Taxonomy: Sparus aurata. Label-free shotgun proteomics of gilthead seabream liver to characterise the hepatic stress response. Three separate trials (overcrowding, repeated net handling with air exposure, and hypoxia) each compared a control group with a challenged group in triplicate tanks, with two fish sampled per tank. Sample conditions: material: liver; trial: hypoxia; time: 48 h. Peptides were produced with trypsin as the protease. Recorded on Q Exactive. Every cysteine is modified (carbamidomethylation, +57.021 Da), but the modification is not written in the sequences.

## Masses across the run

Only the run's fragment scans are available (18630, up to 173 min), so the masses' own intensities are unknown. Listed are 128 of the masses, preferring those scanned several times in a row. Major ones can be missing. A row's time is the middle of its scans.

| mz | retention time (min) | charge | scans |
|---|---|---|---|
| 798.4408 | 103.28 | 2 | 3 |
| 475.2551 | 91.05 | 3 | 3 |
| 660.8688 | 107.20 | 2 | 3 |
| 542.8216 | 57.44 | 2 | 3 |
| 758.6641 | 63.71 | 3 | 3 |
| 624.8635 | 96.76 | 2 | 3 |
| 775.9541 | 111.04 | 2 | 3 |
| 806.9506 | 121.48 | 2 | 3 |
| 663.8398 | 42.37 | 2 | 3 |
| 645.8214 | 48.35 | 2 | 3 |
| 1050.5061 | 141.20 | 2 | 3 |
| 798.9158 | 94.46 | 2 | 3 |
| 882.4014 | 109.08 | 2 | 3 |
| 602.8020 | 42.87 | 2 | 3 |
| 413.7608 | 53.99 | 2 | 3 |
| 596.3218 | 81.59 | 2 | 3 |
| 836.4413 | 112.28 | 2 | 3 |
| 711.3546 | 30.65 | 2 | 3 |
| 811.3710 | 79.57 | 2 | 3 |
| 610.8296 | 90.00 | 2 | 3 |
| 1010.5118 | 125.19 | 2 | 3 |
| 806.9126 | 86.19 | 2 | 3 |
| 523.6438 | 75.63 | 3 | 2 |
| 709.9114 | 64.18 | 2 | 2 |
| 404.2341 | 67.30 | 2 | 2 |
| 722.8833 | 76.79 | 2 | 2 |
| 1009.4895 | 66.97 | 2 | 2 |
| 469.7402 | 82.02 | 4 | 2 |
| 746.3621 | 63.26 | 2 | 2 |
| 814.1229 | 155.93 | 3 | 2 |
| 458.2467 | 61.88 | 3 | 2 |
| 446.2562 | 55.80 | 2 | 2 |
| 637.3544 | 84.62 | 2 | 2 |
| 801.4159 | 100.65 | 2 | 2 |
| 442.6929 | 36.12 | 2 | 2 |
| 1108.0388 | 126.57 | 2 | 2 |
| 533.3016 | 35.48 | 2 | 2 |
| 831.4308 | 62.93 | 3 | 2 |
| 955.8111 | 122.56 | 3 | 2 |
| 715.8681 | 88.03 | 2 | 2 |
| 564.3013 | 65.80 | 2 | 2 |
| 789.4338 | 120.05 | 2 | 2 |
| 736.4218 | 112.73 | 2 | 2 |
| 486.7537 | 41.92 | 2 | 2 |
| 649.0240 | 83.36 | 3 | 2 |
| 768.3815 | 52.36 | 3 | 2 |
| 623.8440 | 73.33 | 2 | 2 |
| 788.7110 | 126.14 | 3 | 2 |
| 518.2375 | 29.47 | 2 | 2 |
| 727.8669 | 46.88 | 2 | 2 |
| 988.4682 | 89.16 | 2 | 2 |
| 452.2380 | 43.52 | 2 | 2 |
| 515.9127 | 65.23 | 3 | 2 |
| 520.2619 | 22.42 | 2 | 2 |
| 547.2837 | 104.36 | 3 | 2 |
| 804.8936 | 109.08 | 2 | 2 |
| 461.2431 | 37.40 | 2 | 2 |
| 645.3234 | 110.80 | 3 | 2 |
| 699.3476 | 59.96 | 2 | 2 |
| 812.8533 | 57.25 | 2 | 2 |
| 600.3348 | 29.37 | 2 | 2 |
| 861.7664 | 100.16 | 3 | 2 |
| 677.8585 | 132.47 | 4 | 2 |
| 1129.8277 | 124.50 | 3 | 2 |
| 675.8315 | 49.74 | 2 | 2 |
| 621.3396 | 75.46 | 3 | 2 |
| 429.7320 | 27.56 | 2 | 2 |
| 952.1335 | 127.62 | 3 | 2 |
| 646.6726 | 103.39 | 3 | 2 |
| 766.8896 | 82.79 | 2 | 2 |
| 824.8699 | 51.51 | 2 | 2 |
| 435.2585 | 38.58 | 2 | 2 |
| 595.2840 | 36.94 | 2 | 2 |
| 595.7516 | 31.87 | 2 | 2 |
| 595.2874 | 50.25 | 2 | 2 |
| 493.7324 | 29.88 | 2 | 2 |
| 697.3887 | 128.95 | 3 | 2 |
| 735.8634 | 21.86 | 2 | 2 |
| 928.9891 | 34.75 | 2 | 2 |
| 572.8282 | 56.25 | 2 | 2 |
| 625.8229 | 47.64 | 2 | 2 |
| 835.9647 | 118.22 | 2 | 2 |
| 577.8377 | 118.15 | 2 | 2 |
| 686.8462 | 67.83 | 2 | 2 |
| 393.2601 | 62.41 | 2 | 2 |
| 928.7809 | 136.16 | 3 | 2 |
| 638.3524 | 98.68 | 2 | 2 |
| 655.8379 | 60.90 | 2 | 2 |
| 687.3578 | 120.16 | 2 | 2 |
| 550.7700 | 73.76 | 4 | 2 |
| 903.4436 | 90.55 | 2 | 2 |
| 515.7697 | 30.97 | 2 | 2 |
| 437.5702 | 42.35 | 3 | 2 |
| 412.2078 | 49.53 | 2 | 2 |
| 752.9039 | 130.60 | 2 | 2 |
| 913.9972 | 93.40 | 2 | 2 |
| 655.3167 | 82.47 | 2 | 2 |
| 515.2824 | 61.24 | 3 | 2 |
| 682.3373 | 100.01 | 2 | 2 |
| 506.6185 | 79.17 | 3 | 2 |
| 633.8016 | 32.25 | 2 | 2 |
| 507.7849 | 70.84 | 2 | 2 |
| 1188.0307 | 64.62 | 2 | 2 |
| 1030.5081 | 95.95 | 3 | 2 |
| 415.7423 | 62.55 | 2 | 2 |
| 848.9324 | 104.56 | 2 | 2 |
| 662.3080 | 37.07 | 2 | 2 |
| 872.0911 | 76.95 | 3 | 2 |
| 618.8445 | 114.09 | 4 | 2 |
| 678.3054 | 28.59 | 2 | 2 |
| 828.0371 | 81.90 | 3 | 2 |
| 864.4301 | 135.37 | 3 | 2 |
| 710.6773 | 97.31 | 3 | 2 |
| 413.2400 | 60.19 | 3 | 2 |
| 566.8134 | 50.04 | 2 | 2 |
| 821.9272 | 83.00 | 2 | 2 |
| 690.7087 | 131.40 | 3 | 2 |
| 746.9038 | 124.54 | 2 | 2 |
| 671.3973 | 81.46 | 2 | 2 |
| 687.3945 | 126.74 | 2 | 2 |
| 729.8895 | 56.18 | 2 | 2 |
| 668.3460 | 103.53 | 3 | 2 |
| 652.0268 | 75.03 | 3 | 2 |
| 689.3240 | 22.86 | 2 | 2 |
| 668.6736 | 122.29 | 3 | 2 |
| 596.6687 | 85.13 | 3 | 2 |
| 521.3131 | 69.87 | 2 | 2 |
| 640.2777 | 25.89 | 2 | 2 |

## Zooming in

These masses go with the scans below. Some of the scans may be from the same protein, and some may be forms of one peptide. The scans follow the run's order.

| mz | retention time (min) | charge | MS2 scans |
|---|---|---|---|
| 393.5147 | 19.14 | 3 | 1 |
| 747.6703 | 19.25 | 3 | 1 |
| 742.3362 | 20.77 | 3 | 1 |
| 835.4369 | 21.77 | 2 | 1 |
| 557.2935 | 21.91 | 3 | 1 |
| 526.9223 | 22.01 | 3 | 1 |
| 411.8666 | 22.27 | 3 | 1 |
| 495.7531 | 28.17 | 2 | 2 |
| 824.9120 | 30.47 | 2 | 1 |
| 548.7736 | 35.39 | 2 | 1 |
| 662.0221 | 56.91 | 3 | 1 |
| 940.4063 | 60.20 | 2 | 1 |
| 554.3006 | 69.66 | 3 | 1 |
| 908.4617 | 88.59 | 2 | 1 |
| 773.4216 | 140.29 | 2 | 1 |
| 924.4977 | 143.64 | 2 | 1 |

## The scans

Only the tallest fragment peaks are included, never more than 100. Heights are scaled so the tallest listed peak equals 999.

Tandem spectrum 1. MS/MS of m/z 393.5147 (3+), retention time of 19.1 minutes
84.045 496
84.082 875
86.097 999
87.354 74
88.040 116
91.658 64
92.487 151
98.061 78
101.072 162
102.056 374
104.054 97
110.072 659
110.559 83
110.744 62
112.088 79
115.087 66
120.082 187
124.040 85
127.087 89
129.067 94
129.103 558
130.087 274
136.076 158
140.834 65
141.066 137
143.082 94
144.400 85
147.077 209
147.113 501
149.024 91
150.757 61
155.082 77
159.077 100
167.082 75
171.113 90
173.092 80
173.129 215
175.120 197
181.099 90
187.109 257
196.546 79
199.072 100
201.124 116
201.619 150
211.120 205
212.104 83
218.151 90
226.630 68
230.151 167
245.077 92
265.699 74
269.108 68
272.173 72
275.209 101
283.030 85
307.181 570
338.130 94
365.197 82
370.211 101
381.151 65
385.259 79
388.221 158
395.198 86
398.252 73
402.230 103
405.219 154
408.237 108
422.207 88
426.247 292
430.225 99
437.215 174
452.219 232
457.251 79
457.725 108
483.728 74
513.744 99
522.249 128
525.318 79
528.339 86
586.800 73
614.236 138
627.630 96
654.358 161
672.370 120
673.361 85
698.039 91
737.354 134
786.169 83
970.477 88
ID: SSMHGGGLGTM[+15.9949]K
Confidence: very likely
Peak identities:
imm K-NH3 84.082
imm L/I 86.097
imm M 104.054
imm H 110.072
y_1-H2O 129.103
y_1-NH3 130.087
a_2 147.077
y_1 147.113
y_2-CH4SO 230.151
y_4-CH4SO 388.221
y_3 395.198
y_9-CH4SO++ 405.219
y_9++ 437.215
y_4 452.219
b_7 614.236
y_8-CH4SO 672.370

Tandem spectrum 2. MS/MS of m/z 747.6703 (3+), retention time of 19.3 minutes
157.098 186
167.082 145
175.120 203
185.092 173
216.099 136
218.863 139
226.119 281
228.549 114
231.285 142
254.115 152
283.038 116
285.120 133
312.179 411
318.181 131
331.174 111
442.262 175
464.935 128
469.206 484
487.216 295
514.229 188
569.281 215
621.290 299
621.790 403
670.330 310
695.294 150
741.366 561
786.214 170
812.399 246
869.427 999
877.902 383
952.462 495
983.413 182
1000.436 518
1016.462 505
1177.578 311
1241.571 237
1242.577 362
ID: PSSNTPSSQNPQM[+15.9949]GAATQEHR
Confidence: very likely
Other contenders: PSSNTPSSQNP[+15.9949]QMGAATQEHR - long shot
Same sequence; the site is what is uncertain.
Peak identities (best match):
a_2 157.098
b_2-H2O 167.082
y_1 175.120
b_2 185.092
internal NT 216.099
internal PQ 226.119
b_3-H2O 254.115
y_2 312.179
b_5-H2O 469.206
b_5 487.216
internal PSSQN 514.229
y_4 569.281
y_11++ 621.290
y_11++ isotope 621.790
y_5 670.330
y_6 741.366
y_7 812.399
y_8 869.427
y_16++ 877.902
y_9-CH4SO 952.462
b_10-NH3 983.413
b_10 1000.436
y_9 1016.462
y_11-CH4SO 1177.578
y_11 1241.571
y_11 isotope 1242.577

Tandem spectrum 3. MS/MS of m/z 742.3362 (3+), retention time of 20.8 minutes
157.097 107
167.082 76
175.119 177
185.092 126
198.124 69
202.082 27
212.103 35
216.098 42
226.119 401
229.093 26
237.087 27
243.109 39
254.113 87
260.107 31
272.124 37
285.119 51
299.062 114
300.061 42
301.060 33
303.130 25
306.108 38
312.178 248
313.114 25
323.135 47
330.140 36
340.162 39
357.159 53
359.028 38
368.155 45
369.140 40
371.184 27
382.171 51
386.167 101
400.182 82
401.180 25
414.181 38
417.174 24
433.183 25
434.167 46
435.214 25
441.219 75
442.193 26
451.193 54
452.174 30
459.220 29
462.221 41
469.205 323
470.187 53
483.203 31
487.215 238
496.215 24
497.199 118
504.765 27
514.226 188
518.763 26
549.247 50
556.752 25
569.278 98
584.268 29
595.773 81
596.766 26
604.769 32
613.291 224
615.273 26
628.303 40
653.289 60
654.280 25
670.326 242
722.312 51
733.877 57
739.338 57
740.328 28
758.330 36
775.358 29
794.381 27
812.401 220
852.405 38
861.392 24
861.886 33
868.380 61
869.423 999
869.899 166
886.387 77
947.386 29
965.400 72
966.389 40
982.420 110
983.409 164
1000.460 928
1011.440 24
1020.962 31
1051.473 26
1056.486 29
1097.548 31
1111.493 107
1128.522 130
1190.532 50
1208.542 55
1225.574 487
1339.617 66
Against scan 2, this peptide measures about 16.00 Da lighter. The peaks in common include scan 2's b_2, b_5, y_1, y_2, y_4, y_5, y_7 and y_8. Shifted by that mass, divided by the ion's charge: that scan's y_9 to 1000.460, y_11 to 1225.574, y_11++ to 613.291, y_16++ to 869.899.
ID: PSSNTPSSQNPQMGAATQEHR
Confidence: near certain
Peak identities:
a_2 157.097
b_2-H2O 167.082
y_1 175.119
b_2 185.092
internal PQ-CO 198.124
internal SN 202.082
internal NP 212.103
internal NT 216.098
internal PQ 226.119
internal QN 243.109
b_3-H2O 254.113
internal QM 260.107
b_3 272.124
internal SNT-H2O 285.119
internal SNT 303.130
y_2 312.178
internal SQN 330.140
internal QNP 340.162
internal PQM 357.159
b_4-H2O 368.155
b_4-NH3 369.140
y_6++ 371.184
b_4 386.167
internal SNTP 400.182
internal PQMG 414.181
internal SSQN 417.174
y_8++ 435.214
y_3 441.219
a_5 459.220
b_5-H2O 469.205
b_5-NH3 470.187
b_5 487.215
internal TQEH 496.215
internal PSSQN 514.226
y_4 569.278
b_6 584.268
y_11++ 613.291
b_7-H2O 653.289
y_5 670.326
b_8 758.330
y_7 812.401
y_16-NH3++ 861.392
b_9-H2O 868.380
y_8 869.423
y_16++ 869.899
b_9 886.387
b_10-H2O 982.420
b_10-NH3 983.409
y_9 1000.460
y_19++ 1020.962
y_10-NH3 1111.493
y_10 1128.522
y_11-NH3 1208.542
y_11 1225.574
y_12 1339.617

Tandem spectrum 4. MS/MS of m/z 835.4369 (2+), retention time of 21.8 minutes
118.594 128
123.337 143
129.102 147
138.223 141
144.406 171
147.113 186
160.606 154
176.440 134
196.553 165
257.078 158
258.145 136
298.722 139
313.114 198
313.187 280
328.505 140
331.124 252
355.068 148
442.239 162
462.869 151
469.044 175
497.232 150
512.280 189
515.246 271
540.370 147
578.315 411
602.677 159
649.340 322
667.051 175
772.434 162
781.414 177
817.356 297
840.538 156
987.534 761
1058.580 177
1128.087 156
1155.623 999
ID: LAQSDPAPLQHHVEK
Confidence: near certain
Peak identities:
y_1-H2O 129.102
y_1 147.113
y_2-H2O 258.145
internal QSD-H2O 313.114
b_3 313.187
internal QSD 331.124
b_5-H2O 497.232
y_4 512.280
b_5 515.246
y_10++ 578.315
y_5 649.340
y_8 987.534
y_9 1058.580
y_10 1155.623

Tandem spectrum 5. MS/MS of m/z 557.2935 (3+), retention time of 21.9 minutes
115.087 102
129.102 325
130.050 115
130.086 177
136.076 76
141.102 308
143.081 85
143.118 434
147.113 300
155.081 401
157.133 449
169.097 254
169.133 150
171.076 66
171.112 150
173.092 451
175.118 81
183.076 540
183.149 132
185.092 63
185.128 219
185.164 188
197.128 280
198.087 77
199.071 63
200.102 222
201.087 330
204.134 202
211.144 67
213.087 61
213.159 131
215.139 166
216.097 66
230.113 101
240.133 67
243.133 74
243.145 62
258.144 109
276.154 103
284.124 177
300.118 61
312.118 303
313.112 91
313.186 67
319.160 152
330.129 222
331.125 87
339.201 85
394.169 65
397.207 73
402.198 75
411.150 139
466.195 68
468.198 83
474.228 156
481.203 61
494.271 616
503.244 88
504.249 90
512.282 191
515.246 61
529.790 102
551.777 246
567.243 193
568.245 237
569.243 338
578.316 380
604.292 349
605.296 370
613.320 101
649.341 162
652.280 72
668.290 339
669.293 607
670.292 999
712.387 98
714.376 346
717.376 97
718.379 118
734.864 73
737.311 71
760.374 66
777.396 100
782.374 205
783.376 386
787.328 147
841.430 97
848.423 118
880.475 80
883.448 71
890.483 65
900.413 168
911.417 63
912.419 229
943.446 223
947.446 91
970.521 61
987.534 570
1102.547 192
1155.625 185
Same neutral mass as scan 4, in a different charge state and at about the same time. Recurring here: that scan's b_3, b_5, y_1, y_4, y_5, y_8, y_10 and y_10++.
ID: LAQSDPAPLQHHVEK
Confidence: near certain
Peak identities:
y_1-H2O 129.102
y_1-NH3 130.086
y_1 147.113
a_2 157.133
b_2 185.128
y_2-H2O 258.144
y_2 276.154
internal DPA 284.124
internal SDP 300.118
internal QSD-H2O 313.112
b_3 313.186
internal QSD 331.125
internal PLQ 339.201
y_8++ 494.271
y_4 512.282
b_5 515.246
y_9++ 529.790
y_10++ 578.316
internal PLQHH 613.320
y_5 649.341
internal PLQHHV 712.387
y_13-NH3++ 734.864
y_6-NH3 760.374
y_6 777.396
y_7 890.483
y_8 987.534
y_10 1155.625
Likely interfering peptide: EAEITTM[+15.9949]DGK/2 at m/z 555.75, with b_2 201.087, y_2 204.134, y_3 319.160, b_3 330.129, y_4 466.195, y_5 567.243, y_6 668.290

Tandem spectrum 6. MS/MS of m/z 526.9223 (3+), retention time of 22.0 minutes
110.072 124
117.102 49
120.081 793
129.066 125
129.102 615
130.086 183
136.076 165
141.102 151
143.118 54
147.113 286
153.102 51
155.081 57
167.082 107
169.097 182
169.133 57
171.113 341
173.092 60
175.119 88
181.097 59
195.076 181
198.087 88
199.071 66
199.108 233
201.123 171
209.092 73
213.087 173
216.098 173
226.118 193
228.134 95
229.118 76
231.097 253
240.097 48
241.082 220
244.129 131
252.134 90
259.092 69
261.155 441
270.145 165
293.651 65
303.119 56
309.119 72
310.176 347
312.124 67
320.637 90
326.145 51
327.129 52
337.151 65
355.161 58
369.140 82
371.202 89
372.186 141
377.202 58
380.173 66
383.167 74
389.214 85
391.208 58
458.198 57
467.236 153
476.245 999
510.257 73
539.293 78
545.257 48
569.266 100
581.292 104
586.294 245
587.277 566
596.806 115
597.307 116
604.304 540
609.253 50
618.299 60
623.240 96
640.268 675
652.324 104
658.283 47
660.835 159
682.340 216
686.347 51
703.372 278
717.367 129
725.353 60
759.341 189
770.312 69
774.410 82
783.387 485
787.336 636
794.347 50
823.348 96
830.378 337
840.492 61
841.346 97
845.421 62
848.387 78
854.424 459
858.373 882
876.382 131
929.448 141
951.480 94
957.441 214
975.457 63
ID: EEQDRFAVQSQNK
Confidence: near certain
Peak identities:
imm F 120.081
y_1-H2O 129.102
y_1-NH3 130.086
internal AV-CO 143.118
y_1 147.113
internal AV 171.113
internal QS-H2O 198.087
internal QS 216.098
internal VQ 228.134
a_2 231.097
b_2-H2O 241.082
y_2-NH3 244.129
b_2 259.092
y_2 261.155
y_5-H2O++ 293.651
b_5-H2O++ 320.637
b_3-H2O 369.140
y_3-H2O 371.202
y_3-NH3 372.186
y_3 389.214
internal QSQN 458.198
y_4 476.245
y_9++ 539.293
y_5-H2O 586.294
y_5-NH3 587.277
y_10++ 596.806
y_10++ isotope 597.307
y_5 604.304
b_5-H2O 640.268
y_11-NH3++ 652.324
b_5 658.283
y_11++ 660.835
y_6-NH3 686.347
y_6 703.372
y_12++ 725.353
y_7 774.410
b_6-H2O 787.336
a_7 848.387
b_7-H2O 858.373
b_7 876.382
b_8-H2O 957.441
b_8 975.457
Likely interfering peptide: TPATTAAEYK/2 at m/z 526.77, with b_2 199.108, b_3 270.145, y_2 310.176, y_4 510.257, y_5 581.292, y_6 682.340, y_7 783.387, y_8 854.424, y_9 951.480

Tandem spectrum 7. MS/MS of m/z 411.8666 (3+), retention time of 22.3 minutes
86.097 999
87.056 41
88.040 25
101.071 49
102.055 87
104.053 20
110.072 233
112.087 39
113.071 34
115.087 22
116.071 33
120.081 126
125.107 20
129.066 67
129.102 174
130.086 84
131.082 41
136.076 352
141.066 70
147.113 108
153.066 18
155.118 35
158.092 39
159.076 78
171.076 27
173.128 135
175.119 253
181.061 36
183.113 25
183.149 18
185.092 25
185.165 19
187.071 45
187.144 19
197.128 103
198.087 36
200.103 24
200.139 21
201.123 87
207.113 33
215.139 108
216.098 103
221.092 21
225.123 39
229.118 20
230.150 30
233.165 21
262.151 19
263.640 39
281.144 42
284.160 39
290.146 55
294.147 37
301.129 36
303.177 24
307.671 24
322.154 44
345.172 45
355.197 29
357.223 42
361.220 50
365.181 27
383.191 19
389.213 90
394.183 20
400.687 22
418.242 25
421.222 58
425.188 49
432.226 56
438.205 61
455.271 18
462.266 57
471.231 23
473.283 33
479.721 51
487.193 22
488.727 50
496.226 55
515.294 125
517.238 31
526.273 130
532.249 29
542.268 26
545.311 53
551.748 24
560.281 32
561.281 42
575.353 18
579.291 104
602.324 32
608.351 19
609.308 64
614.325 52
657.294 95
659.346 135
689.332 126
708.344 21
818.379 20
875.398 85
ID: LSGTGEYHVDR
Confidence: near certain
Peak identities:
imm L/I 86.097
imm D 88.040
imm E 102.055
imm H 110.072
imm R-NH3 112.087
internal GT-CO 131.082
imm Y 136.076
internal GT-H2O 141.066
y_1-NH3 158.092
internal GT 159.076
a_2 173.128
y_1 175.119
b_2-H2O 183.113
internal GE 187.071
internal GTG-H2O 198.087
b_2 201.123
internal GTG 216.098
a_3 230.150
y_4++ 263.640
y_2 290.146
internal YH 301.129
y_5++ 345.172
y_3 389.213
y_6-H2O++ 400.687
y_7++ 438.205
y_8-H2O++ 479.721
internal GEYH 487.193
y_8++ 488.727
y_9++ 517.238
y_4 526.273
y_10-H2O++ 551.748
y_5 689.332
y_6 818.379
y_7 875.398

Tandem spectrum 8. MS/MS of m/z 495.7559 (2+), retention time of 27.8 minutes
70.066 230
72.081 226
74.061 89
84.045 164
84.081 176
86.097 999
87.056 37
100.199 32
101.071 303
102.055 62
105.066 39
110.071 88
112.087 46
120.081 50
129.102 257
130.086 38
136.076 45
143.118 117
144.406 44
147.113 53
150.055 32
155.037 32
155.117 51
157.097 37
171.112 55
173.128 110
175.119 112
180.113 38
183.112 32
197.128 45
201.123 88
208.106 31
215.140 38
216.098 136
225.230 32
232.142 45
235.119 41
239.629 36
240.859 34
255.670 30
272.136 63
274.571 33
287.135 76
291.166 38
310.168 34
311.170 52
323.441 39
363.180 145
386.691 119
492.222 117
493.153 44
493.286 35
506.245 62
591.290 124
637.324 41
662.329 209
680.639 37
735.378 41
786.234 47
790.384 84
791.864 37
ID: LSQAVEGMR
Confidence: near certain
Peak identities:
imm V 72.081
imm E-H2O 84.045
imm L/I 86.097
imm Q 101.071
imm E 102.055
imm R-NH3 112.087
internal AV-CO 143.118
internal AV 171.112
a_2 173.128
y_1 175.119
b_2-H2O 183.112
b_2 201.123
internal SQ 216.098
internal SQA 287.135
b_3-H2O 311.170
y_3 363.180
y_7-H2O++ 386.691
y_4 492.222
y_5 591.290
y_6 662.329
y_7 790.384

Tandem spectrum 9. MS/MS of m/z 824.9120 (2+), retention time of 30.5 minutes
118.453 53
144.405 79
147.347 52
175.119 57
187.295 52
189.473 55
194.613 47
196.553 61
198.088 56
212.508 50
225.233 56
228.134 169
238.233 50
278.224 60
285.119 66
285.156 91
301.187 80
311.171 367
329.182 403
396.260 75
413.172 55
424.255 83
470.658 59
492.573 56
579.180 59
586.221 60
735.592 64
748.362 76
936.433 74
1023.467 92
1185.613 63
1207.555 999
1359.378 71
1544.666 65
ID: LNTLPSSSTSASGSPSR
Confidence: very likely
Peak identities:
y_1 175.119
b_2 228.134
a_3 301.187
b_3-H2O 311.171
b_3 329.182
b_4-H2O 424.255
y_8 748.362
y_10 936.433
y_11 1023.467
y_13 1207.555

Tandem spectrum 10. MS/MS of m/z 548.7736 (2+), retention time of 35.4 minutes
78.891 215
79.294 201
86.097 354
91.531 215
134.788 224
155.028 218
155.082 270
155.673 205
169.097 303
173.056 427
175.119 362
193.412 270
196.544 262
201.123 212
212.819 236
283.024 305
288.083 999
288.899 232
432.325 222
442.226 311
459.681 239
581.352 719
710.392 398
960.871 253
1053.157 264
ID: DGDVEGVLHR
Confidence: near certain
Peak identities:
imm L/I 86.097
b_2 173.056
y_1 175.119
b_3 288.083
y_5 581.352
y_6 710.392

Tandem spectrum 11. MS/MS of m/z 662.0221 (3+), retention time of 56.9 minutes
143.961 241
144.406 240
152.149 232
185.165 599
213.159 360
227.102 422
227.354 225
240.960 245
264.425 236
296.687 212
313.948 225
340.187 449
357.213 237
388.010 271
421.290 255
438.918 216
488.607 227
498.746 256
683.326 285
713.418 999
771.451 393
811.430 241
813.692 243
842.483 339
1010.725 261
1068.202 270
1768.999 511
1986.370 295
ID: VLVHPPQAGQDEPELVQK
Confidence: toss-up
Peak identities:
a_2 185.165
b_2 213.159
internal PEL 340.187
y_6++ 357.213
y_6 713.418
b_7 771.451
b_8 842.483

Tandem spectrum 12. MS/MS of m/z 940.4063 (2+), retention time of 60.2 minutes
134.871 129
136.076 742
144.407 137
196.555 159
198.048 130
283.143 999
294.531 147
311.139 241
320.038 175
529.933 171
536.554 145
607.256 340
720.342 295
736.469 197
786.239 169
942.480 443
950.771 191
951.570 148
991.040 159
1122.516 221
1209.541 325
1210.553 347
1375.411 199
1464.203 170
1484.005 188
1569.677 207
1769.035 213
ID: YFSSGESSSVELTDDEK
Confidence: very likely
Peak identities:
imm Y 136.076
a_2 283.143
b_2 311.139
y_5 607.256
y_6 720.342
y_10 1122.516
y_11 1209.541
y_11 isotope 1210.553
y_15 1569.677

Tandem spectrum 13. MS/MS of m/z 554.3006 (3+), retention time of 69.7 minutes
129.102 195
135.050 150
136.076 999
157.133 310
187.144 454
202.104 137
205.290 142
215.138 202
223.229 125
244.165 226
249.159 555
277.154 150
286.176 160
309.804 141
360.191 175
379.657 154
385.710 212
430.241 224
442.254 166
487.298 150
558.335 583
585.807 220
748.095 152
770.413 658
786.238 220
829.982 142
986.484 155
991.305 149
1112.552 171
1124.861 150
ID: LYTLALTDPDAPSRK
Confidence: very likely
Peak identities:
y_1-H2O 129.102
imm Y 136.076
internal TL-CO 187.144
internal TL 215.138
a_2 249.159
b_2 277.154
internal TLA 286.176
b_3-H2O 360.191
y_7++ 385.710
y_4 487.298
y_5 558.335
y_11++ 585.807
y_7 770.413
y_9 986.484

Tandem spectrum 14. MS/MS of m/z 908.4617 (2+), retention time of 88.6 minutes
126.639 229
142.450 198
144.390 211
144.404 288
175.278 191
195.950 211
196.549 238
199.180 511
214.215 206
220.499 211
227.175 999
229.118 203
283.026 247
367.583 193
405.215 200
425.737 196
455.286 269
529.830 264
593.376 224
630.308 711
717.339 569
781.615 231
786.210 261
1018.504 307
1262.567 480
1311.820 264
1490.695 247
ID: LLVEVDESTLSPEEQK
Confidence: very likely
Peak identities:
a_2 199.180
b_2 227.175
internal VE 229.118
b_4 455.286
y_5 630.308
y_6 717.339
y_9 1018.504
y_11 1262.567
y_13 1490.695

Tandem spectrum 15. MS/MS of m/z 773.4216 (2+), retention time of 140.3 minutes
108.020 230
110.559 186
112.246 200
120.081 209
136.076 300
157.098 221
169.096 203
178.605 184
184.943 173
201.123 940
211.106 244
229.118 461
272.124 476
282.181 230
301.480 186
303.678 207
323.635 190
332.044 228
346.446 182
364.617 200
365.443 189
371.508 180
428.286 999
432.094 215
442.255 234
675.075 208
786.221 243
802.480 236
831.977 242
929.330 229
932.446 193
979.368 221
ID: EVVGDLMFNIPAIK
Confidence: toss-up
Peak identities:
imm F 120.081
a_2 201.123
b_2-H2O 211.106
b_2 229.118
internal VGD 272.124
internal IPA 282.181
y_4 428.286
y_7 802.480

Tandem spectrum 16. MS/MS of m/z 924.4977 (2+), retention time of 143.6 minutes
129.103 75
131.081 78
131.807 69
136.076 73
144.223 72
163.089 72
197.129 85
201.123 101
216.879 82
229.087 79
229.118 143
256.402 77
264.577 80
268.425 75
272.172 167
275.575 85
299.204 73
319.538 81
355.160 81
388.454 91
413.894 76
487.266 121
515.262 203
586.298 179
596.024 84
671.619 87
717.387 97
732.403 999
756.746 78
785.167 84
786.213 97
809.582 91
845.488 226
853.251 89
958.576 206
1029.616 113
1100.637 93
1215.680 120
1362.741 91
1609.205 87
ID: LDVSAFDAAIIPGGFGVAK
Confidence: near certain
Peak identities:
y_1-H2O 129.103
a_2 201.123
b_2 229.118
internal PGGFGV 515.262
y_15++ 717.387
y_8 732.403
y_9 845.488
y_10 958.576
y_11 1029.616
y_12 1100.637
y_13 1215.680
y_14 1362.741

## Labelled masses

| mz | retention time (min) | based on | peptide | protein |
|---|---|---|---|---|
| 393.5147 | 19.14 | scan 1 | SSMHGGGLGTM[+15.9949]K | DSP |
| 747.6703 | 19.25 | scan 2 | PSSNTPSSQNPQM[+15.9949]GAATQEHR (site uncertain) | SRCIN1 |
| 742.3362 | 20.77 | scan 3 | PSSNTPSSQNPQMGAATQEHR | SRCIN1 |
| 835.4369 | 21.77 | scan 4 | LAQSDPAPLQHHVEK | TKT |
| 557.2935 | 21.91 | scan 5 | LAQSDPAPLQHHVEK | TKT |
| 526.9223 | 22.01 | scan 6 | EEQDRFAVQSQNK | ACAT2 |
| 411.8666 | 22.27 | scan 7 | LSGTGEYHVDR | si:dkey-28n18.9 |
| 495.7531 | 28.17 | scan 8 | LSQAVEGMR | si:dkey-28n18.9 |
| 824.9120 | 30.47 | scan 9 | LNTLPSSSTSASGSPSR | SRCIN1 |
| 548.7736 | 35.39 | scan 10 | DGDVEGVLHR | ALDH1L2 |
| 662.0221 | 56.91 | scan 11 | VLVHPPQAGQDEPELVQK (uncertain) | CLPP, if the peptide is right |
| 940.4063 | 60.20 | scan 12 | YFSSGESSSVELTDDEK | ALDH1L2 |
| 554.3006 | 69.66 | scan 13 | LYTLALTDPDAPSRK | pebp1 |
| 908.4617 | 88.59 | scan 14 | LLVEVDESTLSPEEQK | SF3B1 |
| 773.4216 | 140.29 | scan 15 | EVVGDLMFNIPAIK (uncertain) | Carboxylic ester hydrolase (A0A671U248), if the peptide is right |
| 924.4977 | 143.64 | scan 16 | LDVSAFDAAIIPGGFGVAK | si:ch211-153b23.5 |

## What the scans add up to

- Scans 2, 3 and 9: 2 peptides of SRC kinase signaling inhibitor 1 (SRCIN1, A0A671Y204). These scans cover residues 216-232 and 866-886 of its 1231 residues.
- Scans 7 and 8: 2 peptides of Si:dkey-28n18.9 (si:dkey-28n18.9, A0A671Y5N0). These scans cover residues 40-50 and 152-160 of its 369 residues.
- Scans 10 and 12: 2 peptides of 10-formyltetrahydrofolate dehydrogenase (ALDH1L2, A0A671WGF7). These scans cover residues 326-342 and 838-847 of its 923 residues.